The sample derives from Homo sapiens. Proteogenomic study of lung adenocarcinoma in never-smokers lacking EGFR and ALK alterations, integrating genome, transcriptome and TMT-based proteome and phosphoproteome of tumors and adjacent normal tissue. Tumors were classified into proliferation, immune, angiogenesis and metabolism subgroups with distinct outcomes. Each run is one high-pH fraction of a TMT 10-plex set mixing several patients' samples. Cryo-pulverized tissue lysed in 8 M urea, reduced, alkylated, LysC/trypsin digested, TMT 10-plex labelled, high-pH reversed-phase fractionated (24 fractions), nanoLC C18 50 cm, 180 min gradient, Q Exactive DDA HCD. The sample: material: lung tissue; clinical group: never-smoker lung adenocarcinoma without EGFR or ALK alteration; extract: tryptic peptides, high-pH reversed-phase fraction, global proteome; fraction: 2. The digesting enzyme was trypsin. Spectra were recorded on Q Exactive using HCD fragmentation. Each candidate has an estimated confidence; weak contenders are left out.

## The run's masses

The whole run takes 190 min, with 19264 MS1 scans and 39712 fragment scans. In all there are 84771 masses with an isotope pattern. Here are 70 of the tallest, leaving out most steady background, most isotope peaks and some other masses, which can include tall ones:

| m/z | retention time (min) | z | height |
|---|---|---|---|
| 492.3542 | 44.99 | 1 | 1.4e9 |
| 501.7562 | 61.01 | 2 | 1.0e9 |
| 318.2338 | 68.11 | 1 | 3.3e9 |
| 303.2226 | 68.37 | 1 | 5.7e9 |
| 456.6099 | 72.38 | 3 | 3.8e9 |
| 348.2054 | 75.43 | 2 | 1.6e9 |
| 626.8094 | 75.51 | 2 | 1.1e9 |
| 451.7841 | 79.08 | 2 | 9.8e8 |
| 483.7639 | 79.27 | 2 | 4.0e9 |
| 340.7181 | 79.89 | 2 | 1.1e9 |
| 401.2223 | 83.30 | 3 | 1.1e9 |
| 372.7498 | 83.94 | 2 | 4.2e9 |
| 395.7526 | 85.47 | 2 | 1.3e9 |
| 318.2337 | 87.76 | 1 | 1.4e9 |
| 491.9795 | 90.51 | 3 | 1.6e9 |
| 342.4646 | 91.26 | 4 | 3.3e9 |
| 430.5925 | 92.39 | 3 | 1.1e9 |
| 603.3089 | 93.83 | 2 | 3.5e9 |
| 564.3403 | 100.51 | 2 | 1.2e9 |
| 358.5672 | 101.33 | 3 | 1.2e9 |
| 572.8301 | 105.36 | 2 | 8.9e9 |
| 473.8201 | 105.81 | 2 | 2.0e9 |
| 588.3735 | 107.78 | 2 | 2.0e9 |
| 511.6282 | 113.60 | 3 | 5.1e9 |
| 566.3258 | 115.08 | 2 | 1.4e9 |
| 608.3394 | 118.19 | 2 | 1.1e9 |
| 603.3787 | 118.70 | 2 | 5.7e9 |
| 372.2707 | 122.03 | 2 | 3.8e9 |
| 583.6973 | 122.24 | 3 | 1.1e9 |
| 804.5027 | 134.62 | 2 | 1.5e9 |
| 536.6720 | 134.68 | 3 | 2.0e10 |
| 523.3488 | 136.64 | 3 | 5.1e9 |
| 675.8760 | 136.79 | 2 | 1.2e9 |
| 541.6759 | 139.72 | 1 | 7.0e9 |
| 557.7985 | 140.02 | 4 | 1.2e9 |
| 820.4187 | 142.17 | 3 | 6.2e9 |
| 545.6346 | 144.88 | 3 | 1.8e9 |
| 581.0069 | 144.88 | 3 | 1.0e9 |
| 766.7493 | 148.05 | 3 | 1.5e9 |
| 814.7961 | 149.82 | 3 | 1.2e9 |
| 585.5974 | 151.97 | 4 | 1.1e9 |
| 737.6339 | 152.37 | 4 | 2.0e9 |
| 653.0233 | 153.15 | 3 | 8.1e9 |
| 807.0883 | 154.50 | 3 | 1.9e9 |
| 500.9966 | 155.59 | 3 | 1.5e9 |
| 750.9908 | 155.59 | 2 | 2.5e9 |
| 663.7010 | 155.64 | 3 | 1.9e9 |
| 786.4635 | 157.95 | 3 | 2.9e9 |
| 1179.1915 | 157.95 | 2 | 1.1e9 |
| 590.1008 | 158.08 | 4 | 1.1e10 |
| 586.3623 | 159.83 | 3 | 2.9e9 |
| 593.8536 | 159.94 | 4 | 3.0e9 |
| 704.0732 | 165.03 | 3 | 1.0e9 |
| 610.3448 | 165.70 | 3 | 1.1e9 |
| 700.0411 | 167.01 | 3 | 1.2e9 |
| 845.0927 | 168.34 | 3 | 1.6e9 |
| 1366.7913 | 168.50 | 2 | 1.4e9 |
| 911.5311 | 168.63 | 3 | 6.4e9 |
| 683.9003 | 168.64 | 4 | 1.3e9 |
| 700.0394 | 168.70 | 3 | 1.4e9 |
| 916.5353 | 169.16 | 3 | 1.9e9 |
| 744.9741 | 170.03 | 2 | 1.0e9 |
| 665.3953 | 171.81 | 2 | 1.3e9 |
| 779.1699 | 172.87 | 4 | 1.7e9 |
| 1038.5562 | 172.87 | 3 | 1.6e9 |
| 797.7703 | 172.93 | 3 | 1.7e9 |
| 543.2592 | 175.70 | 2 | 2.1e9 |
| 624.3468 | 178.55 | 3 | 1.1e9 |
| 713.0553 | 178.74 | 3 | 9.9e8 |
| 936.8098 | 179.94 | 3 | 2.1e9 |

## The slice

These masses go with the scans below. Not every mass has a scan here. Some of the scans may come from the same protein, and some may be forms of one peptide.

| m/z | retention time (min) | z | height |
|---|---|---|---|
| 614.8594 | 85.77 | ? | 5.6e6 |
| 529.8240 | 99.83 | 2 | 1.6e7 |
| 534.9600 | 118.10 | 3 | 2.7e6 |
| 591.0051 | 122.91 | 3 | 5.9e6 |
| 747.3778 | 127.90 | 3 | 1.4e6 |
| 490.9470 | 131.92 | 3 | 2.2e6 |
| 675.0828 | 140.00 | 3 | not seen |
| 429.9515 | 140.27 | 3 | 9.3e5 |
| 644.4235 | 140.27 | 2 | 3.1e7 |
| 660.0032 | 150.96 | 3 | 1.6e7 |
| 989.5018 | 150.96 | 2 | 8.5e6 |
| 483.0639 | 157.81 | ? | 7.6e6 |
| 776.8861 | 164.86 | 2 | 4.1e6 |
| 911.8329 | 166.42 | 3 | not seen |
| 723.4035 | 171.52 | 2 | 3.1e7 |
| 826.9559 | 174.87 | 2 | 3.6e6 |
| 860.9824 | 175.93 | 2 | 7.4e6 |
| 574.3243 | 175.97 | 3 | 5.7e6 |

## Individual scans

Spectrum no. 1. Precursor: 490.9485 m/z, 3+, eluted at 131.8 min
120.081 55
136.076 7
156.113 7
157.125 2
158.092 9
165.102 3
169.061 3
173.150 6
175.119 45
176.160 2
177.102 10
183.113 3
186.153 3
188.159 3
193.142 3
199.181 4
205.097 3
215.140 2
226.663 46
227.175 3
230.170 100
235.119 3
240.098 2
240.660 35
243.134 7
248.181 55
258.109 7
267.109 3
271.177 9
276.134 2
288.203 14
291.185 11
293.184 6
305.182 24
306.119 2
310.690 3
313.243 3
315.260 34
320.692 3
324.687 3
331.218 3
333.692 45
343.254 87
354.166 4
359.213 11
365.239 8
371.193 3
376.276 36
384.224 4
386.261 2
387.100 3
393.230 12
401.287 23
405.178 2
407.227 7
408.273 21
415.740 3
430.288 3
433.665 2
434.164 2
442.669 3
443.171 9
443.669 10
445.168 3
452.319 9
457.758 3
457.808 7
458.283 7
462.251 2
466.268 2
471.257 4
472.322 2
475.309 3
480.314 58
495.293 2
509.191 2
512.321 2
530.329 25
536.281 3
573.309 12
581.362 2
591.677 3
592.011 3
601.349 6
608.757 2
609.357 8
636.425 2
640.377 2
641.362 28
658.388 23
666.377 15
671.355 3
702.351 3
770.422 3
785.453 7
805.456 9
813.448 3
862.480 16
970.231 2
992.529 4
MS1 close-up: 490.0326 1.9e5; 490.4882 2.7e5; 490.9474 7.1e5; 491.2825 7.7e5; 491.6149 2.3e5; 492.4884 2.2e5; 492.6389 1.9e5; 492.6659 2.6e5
First choice: (tmt)-IHEGFQELLR (0.99)
Annotation: 230.170: whole tag, 343.254: b1, 480.314: b2, 120.081: immonium F, 333.692: b4(2+), 175.119: y1, 240.660: b2(2+), 315.260: a1, 641.362: y5-NH3, 530.329: y4, 305.182: b3(2+), 658.388: y5, 401.287: y3, 862.480: y7, 666.377: b4, 288.203: y2, 177.102: int GF-CO, 271.177: y2-NH3, 805.456: y6, 452.319: a2, 158.092: y1-NH3, 609.357: b3, 258.109: int QE, 243.134: int EL, 785.453: a5, 407.227: b5(2+), 199.181: int LL-CO, 471.257: b6(2+), 320.692: y5-H2O(2+), 371.193: int QEL, 813.448: b5, 324.687: b4-H2O(2+), 267.109: int HE, 205.097: int GF, 227.175: int LL, 640.377: y5-H2O, 581.362: a3, 240.098: int QE-H2O, 405.178: int FQE, 462.251: b6-H2O(2+), 512.321: y4-H2O, 215.140: int EL-CO, 276.134: int FQ

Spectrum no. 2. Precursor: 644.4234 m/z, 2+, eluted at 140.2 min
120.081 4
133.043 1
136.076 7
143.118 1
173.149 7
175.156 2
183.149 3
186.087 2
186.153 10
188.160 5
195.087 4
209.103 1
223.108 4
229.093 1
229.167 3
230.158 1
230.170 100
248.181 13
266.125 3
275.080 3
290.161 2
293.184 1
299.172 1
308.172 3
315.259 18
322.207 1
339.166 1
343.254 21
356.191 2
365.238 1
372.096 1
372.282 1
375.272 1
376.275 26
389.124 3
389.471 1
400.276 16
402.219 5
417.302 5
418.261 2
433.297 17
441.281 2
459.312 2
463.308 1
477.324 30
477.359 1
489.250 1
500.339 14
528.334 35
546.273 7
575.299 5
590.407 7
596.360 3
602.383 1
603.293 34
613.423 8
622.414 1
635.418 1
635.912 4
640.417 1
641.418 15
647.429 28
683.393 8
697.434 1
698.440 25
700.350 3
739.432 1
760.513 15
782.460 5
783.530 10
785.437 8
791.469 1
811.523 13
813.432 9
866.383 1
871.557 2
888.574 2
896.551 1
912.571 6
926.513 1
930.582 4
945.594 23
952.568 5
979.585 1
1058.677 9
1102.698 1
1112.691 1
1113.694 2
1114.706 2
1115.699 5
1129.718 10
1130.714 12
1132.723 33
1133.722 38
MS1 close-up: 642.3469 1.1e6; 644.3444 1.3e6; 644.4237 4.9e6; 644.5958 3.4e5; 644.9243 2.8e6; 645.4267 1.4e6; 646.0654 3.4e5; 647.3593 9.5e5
First choice: (tmt)-LGQLGITK(tmt) (0.99)
Annotation: 230.170: whole tag, 528.334: b3, 477.324: y2, 647.429: y4, 376.275: y1, 698.440: b5, 945.594: y7, 343.254: b1, 315.259: a1, 400.276: b2, 760.513: y5, 641.418: b4, 500.339: a3, 811.523: b6, 783.530: a6, 613.423: a4, 590.407: y3, 912.571: b7, 635.912: prec-NH3(2+), 356.191: int GQLG, 888.574: y6, 459.312: y2-H2O, 299.172: int GQL, 635.418: prec-H2O(2+), 372.282: a2

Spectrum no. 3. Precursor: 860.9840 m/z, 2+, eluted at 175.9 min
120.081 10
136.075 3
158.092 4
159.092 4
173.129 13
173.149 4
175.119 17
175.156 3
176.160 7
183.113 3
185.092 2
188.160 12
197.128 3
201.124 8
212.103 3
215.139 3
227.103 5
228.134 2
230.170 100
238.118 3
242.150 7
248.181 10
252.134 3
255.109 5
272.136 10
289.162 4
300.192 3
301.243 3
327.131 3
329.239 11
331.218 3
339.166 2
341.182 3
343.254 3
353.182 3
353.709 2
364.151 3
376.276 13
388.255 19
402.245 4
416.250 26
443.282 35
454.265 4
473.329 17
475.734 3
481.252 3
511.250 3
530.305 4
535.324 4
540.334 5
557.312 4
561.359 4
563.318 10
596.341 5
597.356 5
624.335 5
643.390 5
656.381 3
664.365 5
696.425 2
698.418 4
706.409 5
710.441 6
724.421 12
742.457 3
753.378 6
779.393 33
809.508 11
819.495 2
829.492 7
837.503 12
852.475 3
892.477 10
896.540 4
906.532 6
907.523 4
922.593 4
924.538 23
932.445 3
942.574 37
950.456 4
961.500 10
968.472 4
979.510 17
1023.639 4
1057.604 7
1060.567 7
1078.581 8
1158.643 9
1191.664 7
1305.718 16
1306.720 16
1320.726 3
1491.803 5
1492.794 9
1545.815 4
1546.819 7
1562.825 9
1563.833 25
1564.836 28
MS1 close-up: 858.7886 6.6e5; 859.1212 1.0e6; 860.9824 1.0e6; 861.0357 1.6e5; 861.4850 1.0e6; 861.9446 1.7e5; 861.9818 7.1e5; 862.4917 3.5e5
First choice: (tmt)-WFTDLSVLQLNR (0.99)
Annotation: 230.170: whole tag, 942.574: y8, 779.393: b4, 416.250: b1, 388.255: a1, 175.119: y1, 979.510: b6, 1306.720: y11 iso1, 1305.718: y11, 563.318: b2, 961.500: b6-H2O, 120.081: immonium F, 892.477: b5, 272.136: y2-NH3, 1158.643: y10, 1078.581: b7, 1191.664: b8, 1060.567: b7-H2O, 829.492: y7, 1057.604: y9, 664.365: b3, 643.390: y5, 530.305: y4, 535.324: a2, 158.092: y1-NH3, 289.162: y2, 402.245: y3, 159.092: immonium W, 742.457: y6, 852.475: prec-NH3(2+), 364.151: int FTD, 300.192: int LSV

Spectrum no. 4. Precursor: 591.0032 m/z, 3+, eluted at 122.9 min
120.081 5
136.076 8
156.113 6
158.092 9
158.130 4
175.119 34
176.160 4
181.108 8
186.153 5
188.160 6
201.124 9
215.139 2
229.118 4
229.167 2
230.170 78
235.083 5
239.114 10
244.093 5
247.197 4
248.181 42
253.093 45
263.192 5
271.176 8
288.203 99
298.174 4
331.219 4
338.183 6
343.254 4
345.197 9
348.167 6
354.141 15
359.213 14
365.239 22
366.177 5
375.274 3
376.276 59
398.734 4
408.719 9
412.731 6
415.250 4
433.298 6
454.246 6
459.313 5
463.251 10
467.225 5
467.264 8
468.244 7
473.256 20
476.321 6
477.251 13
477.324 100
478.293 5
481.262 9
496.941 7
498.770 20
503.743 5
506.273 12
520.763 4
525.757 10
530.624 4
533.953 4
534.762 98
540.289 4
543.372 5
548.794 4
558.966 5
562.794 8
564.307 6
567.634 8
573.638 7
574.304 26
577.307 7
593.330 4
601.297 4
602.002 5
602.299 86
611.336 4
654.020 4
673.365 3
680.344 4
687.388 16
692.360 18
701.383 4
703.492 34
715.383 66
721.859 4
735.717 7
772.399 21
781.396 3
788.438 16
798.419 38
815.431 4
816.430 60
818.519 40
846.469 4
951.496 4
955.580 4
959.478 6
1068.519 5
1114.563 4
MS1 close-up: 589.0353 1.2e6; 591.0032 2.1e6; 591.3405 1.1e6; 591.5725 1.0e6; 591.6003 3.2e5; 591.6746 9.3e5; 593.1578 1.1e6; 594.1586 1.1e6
First choice: (tmt)-ENELTHDIITK(tmt) (0.99)
Annotation: 477.324: y2, 534.762: b7(2+), 602.299: b3, 230.170: whole tag, 715.383: b4, 816.430: b5, 376.276: y1, 253.093: int HD, 818.519: y5, 798.419: b5-H2O, 703.492: y4, 574.304: a3, 473.256: b2, 687.388: a4, 788.438: a5, 354.141: int THD, 359.213: b1, 477.251: b6(2+), 239.114: int TH, 525.757: b7-H2O(2+), 201.124: int DI-CO, 468.244: b6-H2O(2+), 459.313: y2-H2O, 1068.519: b7, 244.093: int NE, 478.293: y6(2+), 467.225: int LTHD, 366.177: int HDI, 229.118: int DI, 331.219: a1, 955.580: y6, 215.139: int LT

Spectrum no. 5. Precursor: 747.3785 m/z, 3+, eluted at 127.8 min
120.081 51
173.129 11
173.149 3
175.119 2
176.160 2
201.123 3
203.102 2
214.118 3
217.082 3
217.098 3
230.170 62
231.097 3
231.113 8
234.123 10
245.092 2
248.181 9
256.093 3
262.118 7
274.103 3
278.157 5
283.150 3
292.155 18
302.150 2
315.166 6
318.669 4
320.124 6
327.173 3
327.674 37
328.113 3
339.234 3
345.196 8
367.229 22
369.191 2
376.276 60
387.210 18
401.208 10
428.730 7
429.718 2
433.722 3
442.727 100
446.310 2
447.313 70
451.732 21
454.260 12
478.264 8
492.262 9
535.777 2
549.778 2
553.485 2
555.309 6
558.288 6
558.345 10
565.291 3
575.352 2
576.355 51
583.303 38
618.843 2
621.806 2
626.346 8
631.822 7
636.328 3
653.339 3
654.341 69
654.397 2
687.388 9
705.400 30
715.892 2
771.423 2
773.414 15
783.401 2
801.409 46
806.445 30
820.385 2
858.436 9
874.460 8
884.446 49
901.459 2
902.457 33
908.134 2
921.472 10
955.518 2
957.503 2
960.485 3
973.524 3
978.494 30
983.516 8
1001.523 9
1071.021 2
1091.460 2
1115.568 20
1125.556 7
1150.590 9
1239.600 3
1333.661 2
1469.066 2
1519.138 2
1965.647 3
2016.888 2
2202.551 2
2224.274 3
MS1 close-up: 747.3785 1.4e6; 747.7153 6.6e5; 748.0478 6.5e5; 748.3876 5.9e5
First choice: (tmt)-HSEAFTVNFGDTEEAK(tmt) (0.99)
Annotation: 442.727: b6-H2O(2+), 447.313: y2, 654.341: b4, 230.170: whole tag, 376.276: y1, 576.355: y3, 120.081: immonium F, 884.446: b6-H2O, 801.409: b5, 583.303: b3, 327.674: b4(2+), 902.457: b6, 806.445: y5, 978.494: y7, 705.400: y4, 367.229: b1, 451.732: b6(2+), 1115.568: b8, 292.155: b3(2+), 773.414: a5, 454.260: b2, 173.129: int TV-CO, 401.208: b5(2+), 558.345: y3-H2O, 921.472: y6, 234.123: int NF-CO, 687.388: y4-H2O, 1001.523: b7, 492.262: b7-H2O(2+), 626.346: a4, 874.460: a6, 983.516: b7-H2O, 631.822: b9(2+), 1125.556: y8, 262.118: int NF, 555.309: a3, 315.166: int TVN, 320.124: int FGD, 558.288: b8(2+), 318.669: b4-H2O(2+), 960.485: y7-H2O, 1239.600: y9, 214.118: int VN, 339.234: a1, 217.082: int SE, 231.097: int TE, 256.093: int GDT-H2O, 274.103: int GDT, 201.123: int TV, 973.524: a7, 636.328: b4-H2O, 565.291: b3-H2O, 283.150: b3-H2O(2+), 783.401: b5-H2O, 203.102: int TE-CO, 549.778: b8-NH3(2+)

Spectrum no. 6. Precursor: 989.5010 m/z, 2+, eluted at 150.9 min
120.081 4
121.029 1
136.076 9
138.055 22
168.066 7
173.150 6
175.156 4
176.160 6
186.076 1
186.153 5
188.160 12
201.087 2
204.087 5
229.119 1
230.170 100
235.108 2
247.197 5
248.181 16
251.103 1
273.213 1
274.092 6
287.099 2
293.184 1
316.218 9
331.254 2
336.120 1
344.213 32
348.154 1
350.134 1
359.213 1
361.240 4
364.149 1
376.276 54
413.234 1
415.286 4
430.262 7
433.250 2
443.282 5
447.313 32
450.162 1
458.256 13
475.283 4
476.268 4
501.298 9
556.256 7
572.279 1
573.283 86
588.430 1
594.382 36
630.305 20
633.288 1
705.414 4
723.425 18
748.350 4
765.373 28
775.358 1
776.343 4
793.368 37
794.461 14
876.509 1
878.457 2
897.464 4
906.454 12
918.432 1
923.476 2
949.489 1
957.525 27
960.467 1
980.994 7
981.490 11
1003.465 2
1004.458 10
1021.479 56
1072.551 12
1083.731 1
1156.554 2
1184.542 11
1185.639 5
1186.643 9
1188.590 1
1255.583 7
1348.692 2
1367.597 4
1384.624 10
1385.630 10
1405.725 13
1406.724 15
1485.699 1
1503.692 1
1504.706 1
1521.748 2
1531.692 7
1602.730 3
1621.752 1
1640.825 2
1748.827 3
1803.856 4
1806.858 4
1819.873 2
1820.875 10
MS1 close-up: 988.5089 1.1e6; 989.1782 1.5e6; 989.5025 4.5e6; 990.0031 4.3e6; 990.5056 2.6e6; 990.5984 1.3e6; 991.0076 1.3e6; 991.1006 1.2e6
First choice: (tmt)-NNDGYIDYAEFAK(tmt) (0.99)
Annotation: 230.170: whole tag, 573.283: b3, 1021.479: b7, 376.276: y1, 793.368: b5, 594.382: y3, 447.313: y2, 344.213: b1, 765.373: a5, 957.525: y6, 630.305: b4, 723.425: y4, 1406.724: y10 iso1, 794.461: y5, 1405.725: y10, 458.256: b2, 1072.551: y7, 906.454: b6, 981.490: prec-NH3(2+) iso1, 1184.542: b8, 1385.630: b10 iso1, 1384.624: b10, 1004.458: b7-NH3, 136.076: immonium Y, 316.218: a1, 430.262: a2, 1531.692: b11, 980.994: prec-NH3(2+), 1255.583: b9, 556.256: b3-NH3, 1185.639: y8, 1367.597: b10-NH3, 705.414: y4-H2O, 776.343: b5-NH3, 120.081: immonium F, 1602.730: b12, 1348.692: y9, 287.099: int NDG, 201.087: int AE, 1156.554: a8, 1003.465: b7-H2O, 878.457: a6, 235.108: int YA, 350.134: int DYA, 229.119: int ID, 775.358: b5-H2O, 348.154: int AEF, 336.120: int DGY, 1504.706: a11 iso1, 1503.692: a11, 364.149: int YAE, 450.162: int NDGY

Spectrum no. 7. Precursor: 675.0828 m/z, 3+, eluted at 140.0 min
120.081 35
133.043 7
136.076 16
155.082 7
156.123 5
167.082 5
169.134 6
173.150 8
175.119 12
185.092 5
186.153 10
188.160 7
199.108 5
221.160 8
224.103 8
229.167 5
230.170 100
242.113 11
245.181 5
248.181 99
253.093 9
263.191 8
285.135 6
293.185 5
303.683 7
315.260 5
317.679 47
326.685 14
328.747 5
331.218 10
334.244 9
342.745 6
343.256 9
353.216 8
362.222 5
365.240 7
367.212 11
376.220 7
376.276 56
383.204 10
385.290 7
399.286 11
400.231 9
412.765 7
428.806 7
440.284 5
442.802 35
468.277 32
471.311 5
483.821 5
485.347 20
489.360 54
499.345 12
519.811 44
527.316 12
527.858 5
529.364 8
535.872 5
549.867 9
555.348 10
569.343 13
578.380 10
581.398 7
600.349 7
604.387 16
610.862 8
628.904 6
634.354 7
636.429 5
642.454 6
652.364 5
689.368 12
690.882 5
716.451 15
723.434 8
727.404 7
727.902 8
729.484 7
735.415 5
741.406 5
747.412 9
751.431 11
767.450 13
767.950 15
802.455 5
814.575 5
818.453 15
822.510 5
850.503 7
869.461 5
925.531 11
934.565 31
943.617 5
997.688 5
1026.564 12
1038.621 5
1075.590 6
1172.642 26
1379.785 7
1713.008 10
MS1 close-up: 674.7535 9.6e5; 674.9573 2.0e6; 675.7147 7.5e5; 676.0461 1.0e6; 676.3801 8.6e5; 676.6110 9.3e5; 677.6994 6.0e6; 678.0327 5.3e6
First choice: (tmt)-PK(tmt)LSITGTYDLK(tmt) (0.99)
Annotation: 230.170: whole tag, 376.276: y1, 489.360: y2, 442.802: b4(2+), 604.387: y3, 136.076: immonium Y, 767.950: b10(2+), 767.450: y4, 1026.564: y7, 499.345: b5(2+), 399.286: b3(2+), 925.531: y6, 578.380: b7(2+), 549.867: b6(2+), 628.904: b8(2+), 342.745: b2(2+), 245.181: y2(2+), 997.688: b5

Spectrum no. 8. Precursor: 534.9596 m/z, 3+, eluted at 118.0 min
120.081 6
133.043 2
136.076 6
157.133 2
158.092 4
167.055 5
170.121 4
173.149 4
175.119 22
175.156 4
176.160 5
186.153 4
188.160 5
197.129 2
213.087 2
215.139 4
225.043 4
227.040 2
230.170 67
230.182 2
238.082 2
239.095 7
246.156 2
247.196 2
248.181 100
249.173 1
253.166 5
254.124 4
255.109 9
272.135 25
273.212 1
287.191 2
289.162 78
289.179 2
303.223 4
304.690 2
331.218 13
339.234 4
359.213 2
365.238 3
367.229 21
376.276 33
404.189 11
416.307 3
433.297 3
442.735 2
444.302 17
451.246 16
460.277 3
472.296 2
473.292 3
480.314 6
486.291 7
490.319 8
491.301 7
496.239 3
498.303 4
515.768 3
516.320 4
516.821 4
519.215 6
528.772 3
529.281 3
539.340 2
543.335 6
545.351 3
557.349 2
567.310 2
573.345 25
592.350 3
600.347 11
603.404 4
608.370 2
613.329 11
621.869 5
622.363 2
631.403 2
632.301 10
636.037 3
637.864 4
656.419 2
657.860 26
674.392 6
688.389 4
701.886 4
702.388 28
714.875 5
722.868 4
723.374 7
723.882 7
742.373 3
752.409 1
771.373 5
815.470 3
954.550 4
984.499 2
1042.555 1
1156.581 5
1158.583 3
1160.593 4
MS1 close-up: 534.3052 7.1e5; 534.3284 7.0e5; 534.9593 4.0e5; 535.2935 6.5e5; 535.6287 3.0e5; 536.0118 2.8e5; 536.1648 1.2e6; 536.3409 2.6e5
First choice: (tmt)-TIEELRLDDNR (0.85); else (tmt)-TLEELRLDDNR (0.10)
I/L variants: identical fragment masses.
Annotation (best match): 289.162: y2, 230.170: whole tag, 702.388: b4, 657.860: b9(2+), 573.345: b3, 272.135: y2-NH3, 175.119: y1, 444.302: b2, 451.246: y7(2+), 331.218: b1, 600.347: b8(2+), 404.189: y3, 632.301: y5, 486.291: b6(2+), 674.392: a4, 519.215: y4, 714.875: b10(2+), 771.373: y6-NH3, 158.092: y1-NH3, 498.303: int LRLD, 303.223: a1, 954.550: b6-NH3, 515.768: y8(2+), 416.307: a2, 545.351: a3, 529.281: prec-NH3(3+), 815.470: b5, 442.735: y7-NH3(2+)

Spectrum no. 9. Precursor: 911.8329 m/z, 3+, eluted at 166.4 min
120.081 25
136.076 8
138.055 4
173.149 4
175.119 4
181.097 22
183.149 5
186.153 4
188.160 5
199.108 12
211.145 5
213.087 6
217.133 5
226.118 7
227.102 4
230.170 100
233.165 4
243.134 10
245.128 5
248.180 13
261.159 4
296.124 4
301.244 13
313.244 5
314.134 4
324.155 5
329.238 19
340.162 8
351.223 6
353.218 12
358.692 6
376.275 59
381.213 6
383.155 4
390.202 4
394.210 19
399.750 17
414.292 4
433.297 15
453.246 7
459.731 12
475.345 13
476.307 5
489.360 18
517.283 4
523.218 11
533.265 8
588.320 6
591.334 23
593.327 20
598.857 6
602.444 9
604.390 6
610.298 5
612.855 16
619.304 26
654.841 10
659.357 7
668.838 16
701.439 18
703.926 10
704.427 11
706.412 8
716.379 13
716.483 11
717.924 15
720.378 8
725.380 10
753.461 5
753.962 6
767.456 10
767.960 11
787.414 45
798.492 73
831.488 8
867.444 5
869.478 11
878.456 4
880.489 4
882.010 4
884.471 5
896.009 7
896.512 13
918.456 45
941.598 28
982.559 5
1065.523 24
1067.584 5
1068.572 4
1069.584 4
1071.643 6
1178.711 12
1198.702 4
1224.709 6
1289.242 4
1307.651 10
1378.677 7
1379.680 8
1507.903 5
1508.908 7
First choice: (tmt)-GTEAAGAMFLEAIPM(ox)SIPPEVK(tmt) (0.85); else (tmt)-GTEAAGAMFLEAIP(ox)MSIPPEVK(tmt) (0.05)
The site of the modification is ambiguous.
Annotation (best match): 230.170: whole tag, 798.492: y5, 376.275: y1, 787.414: b7, 918.456: b8, 120.081: immonium F, 1065.523: b9, 701.439: y4, 399.750: y5(2+), 475.345: y2, 716.379: b6, 1307.651: b11, 1379.680: b12 iso1, 1378.677: b12, 659.357: b5, 351.223: y4(2+), 588.320: b4, 604.390: y3, 324.155: int PPE, 517.283: b3, 390.202: int FLE

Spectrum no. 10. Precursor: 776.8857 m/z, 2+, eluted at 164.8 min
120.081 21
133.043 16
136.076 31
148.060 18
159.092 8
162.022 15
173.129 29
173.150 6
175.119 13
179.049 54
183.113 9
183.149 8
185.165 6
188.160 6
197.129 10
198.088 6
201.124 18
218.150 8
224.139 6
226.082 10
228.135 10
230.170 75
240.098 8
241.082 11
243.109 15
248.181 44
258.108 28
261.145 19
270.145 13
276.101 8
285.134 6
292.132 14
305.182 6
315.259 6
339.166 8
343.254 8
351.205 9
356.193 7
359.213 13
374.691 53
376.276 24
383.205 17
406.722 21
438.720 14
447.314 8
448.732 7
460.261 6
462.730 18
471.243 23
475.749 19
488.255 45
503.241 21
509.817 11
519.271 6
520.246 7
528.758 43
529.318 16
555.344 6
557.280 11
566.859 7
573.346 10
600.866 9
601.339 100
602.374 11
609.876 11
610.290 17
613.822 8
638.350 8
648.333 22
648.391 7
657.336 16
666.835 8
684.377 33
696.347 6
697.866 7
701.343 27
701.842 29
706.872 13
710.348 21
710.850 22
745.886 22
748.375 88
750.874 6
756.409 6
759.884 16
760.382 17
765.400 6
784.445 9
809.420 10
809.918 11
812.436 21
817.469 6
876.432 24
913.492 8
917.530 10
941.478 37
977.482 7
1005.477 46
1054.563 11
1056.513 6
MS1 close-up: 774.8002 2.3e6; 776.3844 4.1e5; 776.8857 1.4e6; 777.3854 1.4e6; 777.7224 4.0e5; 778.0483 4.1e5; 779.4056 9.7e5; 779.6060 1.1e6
First choice: (tmt)-EELM(ox)QELSSLE (0.99)
Annotation: 601.339: b3, 748.375: b4, 230.170: whole tag, 1005.477: b6, 488.255: b2, 941.478: b6-CH4SO, 684.377: b4-CH4SO, 876.432: b5, 812.436: b5-CH4SO, 261.145: y2, 148.060: y1, 359.213: b1, 1054.563: b7-CH4SO, 573.346: a3, 977.482: a6, 460.261: a2

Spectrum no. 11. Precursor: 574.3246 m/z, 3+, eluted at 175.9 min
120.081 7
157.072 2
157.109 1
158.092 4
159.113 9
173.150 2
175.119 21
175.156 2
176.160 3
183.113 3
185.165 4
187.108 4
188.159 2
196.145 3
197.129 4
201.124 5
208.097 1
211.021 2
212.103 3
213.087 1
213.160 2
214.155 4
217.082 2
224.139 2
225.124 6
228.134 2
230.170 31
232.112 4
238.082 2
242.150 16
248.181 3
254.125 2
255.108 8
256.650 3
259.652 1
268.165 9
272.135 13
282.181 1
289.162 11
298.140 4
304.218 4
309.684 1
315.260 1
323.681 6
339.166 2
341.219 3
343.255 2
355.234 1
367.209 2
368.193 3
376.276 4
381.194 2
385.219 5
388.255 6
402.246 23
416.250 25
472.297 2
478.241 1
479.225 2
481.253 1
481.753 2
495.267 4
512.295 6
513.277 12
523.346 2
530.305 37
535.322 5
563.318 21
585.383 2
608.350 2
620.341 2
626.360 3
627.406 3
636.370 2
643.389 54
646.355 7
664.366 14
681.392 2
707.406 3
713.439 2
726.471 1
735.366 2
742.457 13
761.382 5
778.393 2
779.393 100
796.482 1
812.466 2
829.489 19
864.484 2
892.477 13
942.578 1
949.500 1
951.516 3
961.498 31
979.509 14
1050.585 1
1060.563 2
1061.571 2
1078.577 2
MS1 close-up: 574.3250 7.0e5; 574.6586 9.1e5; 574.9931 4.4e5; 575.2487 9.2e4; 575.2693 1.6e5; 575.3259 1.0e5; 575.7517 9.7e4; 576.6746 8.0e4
Same neutral mass as scan 3, at another charge and at about the same time. The peaks in common include scan 3's y1, y2, y3, y4, y5, y6, y7 and y8.
First choice: (tmt)-WFTDLSVLQLNR (0.99)
Annotation: 779.393: b4, 643.389: y5, 530.305: y4, 961.498: b6-H2O, 230.170: whole tag, 416.250: b1, 402.246: y3, 175.119: y1, 563.318: b2, 829.489: y7, 242.150: int LQ, 979.509: b6, 664.366: b3, 742.457: y6, 272.135: y2-NH3, 892.477: b5, 513.277: y4-NH3, 289.162: y2, 159.113: int SV-CO, 120.081: immonium F, 646.355: b3-H2O, 388.255: a1, 512.295: y4-H2O, 385.219: y3-NH3, 201.124: int LS, 535.322: a2, 761.382: b4-H2O, 158.092: y1-NH3, 214.155: int LQ-CO, 185.165: int VL-CO, 187.108: int SV, 951.516: a6, 626.360: y5-NH3, 183.113: int LS-H2O, 341.219: int VLQ, 864.484: a5, 228.134: int LN, 1061.571: b7-H2O iso1, 636.370: a3, 213.160: int VL, 1060.563: b7-H2O, 217.082: int TD, 1078.577: b7, 812.466: y7-NH3, 942.578: y8, 1050.585: a7, 355.234: int LQL, 157.109: y1-H2O

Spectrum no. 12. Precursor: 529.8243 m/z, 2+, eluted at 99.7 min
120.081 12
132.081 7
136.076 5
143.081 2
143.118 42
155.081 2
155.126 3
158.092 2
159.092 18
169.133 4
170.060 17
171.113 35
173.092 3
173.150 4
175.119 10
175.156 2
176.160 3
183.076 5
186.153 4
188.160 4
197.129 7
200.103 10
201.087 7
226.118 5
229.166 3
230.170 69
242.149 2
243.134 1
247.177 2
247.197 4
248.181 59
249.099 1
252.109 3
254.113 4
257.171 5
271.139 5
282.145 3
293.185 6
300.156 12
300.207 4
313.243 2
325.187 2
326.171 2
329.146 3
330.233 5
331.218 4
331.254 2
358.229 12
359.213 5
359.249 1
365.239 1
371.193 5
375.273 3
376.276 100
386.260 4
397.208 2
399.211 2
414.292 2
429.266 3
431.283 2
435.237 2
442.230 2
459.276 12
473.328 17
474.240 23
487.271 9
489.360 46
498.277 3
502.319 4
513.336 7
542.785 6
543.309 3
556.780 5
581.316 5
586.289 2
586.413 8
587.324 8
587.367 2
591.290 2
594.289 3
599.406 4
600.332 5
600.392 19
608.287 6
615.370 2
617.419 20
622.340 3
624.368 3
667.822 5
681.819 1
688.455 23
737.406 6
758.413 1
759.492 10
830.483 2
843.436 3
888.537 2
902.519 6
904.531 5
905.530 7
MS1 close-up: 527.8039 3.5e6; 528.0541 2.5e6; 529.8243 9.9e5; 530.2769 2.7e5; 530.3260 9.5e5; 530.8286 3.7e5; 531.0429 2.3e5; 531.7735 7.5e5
First choice: GLEAAQIK(tmt) (0.99)
Annotation: 376.276: y1, 230.170: whole tag, 489.360: y2, 143.118: a2, 171.113: b2, 688.455: y4, 617.419: y3, 600.392: y3-NH3, 300.156: b3, 759.492: y5, 271.139: int AAQ, 371.193: b4, 599.406: y3-H2O, 282.145: b3-H2O, 888.537: y6, 442.230: b5, 359.249: y1-NH3

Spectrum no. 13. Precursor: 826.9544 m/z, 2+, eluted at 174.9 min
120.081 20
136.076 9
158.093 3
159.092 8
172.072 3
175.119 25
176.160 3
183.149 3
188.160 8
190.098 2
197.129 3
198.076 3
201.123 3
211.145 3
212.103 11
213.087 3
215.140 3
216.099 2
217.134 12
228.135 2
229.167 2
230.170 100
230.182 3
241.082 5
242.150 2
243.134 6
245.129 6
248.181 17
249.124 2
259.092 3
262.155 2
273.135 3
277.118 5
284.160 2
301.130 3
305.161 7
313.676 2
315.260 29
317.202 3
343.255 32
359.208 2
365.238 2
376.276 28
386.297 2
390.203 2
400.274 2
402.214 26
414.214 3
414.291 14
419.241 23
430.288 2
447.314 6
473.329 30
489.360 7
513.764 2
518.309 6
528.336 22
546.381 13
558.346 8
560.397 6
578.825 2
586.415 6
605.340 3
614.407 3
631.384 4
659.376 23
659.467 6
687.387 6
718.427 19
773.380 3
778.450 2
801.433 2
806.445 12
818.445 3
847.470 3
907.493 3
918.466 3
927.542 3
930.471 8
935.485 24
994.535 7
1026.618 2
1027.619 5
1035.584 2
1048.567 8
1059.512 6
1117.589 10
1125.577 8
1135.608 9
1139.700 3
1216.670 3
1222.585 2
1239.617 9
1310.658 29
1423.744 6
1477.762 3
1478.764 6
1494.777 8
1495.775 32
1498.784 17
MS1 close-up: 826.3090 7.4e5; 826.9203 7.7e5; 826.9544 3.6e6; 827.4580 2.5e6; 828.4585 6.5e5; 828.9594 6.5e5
First choice: (tmt)-IANMFELSVPFR (0.99)
Annotation: 230.170: whole tag, 343.255: b1, 315.260: a1, 1310.658: y11, 402.214: y3-NH3, 175.119: y1, 935.485: b6, 419.241: y3, 659.376: b4, 528.336: b3, 120.081: immonium F, 718.427: y6, 414.291: b2, 217.134: int PF-CO, 806.445: b5, 1117.589: b8-H2O, 1135.608: b8, 1239.617: y10, 1125.577: y9, 1048.567: b7, 305.161: y2-NH3, 994.535: y8, 518.309: y4, 243.134: int EL, 245.129: int PF, 277.118: int FE, 631.384: a4, 158.093: y1-NH3, 1216.670: b9-H2O, 197.129: int VP, 847.470: y7, 907.493: a6, 215.140: int EL-CO, 201.123: int LS, 818.445: prec-NH3(2+), 918.466: b6-NH3, 605.340: y5, 390.203: int FEL, 778.450: a5, 386.297: a2, 1222.585: y10-NH3, 284.160: int SVP, 249.124: int FE-CO

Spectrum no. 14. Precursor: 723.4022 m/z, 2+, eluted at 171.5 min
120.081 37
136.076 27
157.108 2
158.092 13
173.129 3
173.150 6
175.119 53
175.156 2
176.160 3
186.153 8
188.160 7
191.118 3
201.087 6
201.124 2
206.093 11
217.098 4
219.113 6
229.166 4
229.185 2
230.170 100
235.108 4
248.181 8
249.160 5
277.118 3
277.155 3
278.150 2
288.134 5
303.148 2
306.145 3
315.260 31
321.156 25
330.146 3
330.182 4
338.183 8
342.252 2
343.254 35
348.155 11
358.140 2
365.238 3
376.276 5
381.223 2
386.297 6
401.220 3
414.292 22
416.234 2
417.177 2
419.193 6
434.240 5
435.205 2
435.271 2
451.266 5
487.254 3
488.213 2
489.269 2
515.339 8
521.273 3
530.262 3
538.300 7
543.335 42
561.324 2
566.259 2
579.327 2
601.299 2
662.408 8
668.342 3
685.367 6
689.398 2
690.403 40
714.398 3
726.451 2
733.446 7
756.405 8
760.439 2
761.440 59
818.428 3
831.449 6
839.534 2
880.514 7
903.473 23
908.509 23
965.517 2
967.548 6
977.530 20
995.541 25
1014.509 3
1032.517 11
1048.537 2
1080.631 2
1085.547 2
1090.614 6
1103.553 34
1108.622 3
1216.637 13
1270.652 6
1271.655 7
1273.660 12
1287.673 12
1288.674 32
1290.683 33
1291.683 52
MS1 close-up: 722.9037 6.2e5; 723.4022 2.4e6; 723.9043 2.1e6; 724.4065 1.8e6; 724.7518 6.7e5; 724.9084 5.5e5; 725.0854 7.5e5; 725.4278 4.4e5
First choice: (tmt)-LAEFAFSLYR (0.99)
Annotation: 230.170: whole tag, 761.440: b5, 175.119: y1, 543.335: b3, 690.403: b4, 120.081: immonium F, 343.254: b1, 1103.553: y9, 315.260: a1, 136.076: immonium Y, 321.156: y2-NH3, 995.541: b7, 903.473: y7, 908.509: b6, 414.292: b2, 977.530: b7-H2O, 158.092: y1-NH3, 1032.517: y8, 348.155: int AEF, 662.408: a4, 338.183: y2, 515.339: a3, 756.405: y6, 538.300: y4, 733.446: a5, 880.514: a6, 219.113: int FA, 1090.614: b8-H2O, 685.367: y5, 419.193: int AEFA, 201.087: int AE, 386.297: a2, 967.548: a7, 288.134: int AFS-H2O, 249.160: int LY-CO, 451.266: y3, 434.240: y3-NH3, 217.098: int FS-H2O, 235.108: int FS, 714.398: prec-H2O(2+), 668.342: y5-NH3, 521.273: y4-NH3, 191.118: int FA-CO, 173.129: int SL-CO, 306.145: int AFS, 277.118: int EF, 1014.509: y8-H2O, 1108.622: b8, 277.155: int LY, 330.146: int AEF-H2O, 201.124: int SL, 1080.631: a8, 157.108: y1-H2O, 1085.547: y9-H2O

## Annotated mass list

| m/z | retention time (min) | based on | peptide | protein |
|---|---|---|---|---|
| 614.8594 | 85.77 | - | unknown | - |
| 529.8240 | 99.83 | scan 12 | GLEAAQIK(tmt) | NUMA1 |
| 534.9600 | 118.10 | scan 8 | (tmt)-TIEELRLDDNR | FLRT3 (or a close relative) |
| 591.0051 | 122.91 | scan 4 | (tmt)-ENELTHDIITK(tmt) | SERPINA1 |
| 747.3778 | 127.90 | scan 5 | (tmt)-HSEAFTVNFGDTEEAK(tmt) | SERPINA1 |
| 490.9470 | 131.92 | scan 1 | (tmt)-IHEGFQELLR | SERPINA1 |
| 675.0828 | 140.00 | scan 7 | (tmt)-PK(tmt)LSITGTYDLK(tmt) | SERPINA1 |
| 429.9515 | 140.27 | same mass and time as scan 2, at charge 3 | (tmt)-LGQLGITK(tmt) | SERPINA1 |
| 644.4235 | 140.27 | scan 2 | (tmt)-LGQLGITK(tmt) | SERPINA1 |
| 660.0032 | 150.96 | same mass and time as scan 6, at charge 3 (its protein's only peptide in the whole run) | (tmt)-NNDGYIDYAEFAK(tmt) | MCFD2 (rests on one peptide) |
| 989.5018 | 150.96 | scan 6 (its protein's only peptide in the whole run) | (tmt)-NNDGYIDYAEFAK(tmt) | MCFD2 (rests on one peptide) |
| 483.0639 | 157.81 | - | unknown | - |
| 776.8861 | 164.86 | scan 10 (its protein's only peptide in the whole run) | (tmt)-EELM(ox)QELSSLE | BRCC3 (rests on one peptide) |
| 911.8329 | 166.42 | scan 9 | (tmt)-GTEAAGAMFLEAIPM(ox)SIPPEVK(tmt) (site uncertain) | SERPINA1 |
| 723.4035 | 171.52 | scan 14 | (tmt)-LAEFAFSLYR | SERPINA1 |
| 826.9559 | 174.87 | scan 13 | (tmt)-IANMFELSVPFR | DOCK7 |
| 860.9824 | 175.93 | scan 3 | (tmt)-WFTDLSVLQLNR | DOCK7 |
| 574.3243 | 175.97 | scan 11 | (tmt)-WFTDLSVLQLNR | DOCK7 |

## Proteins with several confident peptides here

- Scans 1, 2, 4, 5, 7, 9 and 14: 7 peptides of Alpha-1-antitrypsin (SERPINA1, P01009). These scans cover residues 54-63, 116-125, 163-178, 288-298, 313-324, 327-334 and 368-389 of its 418 residues.
- Scans 3, 11 and 13: 2 peptides of Dedicator of cytokinesis protein 7 (DOCK7, Q96N67). These scans cover residues 1170-1181 and 1347-1358 of its 2140 residues.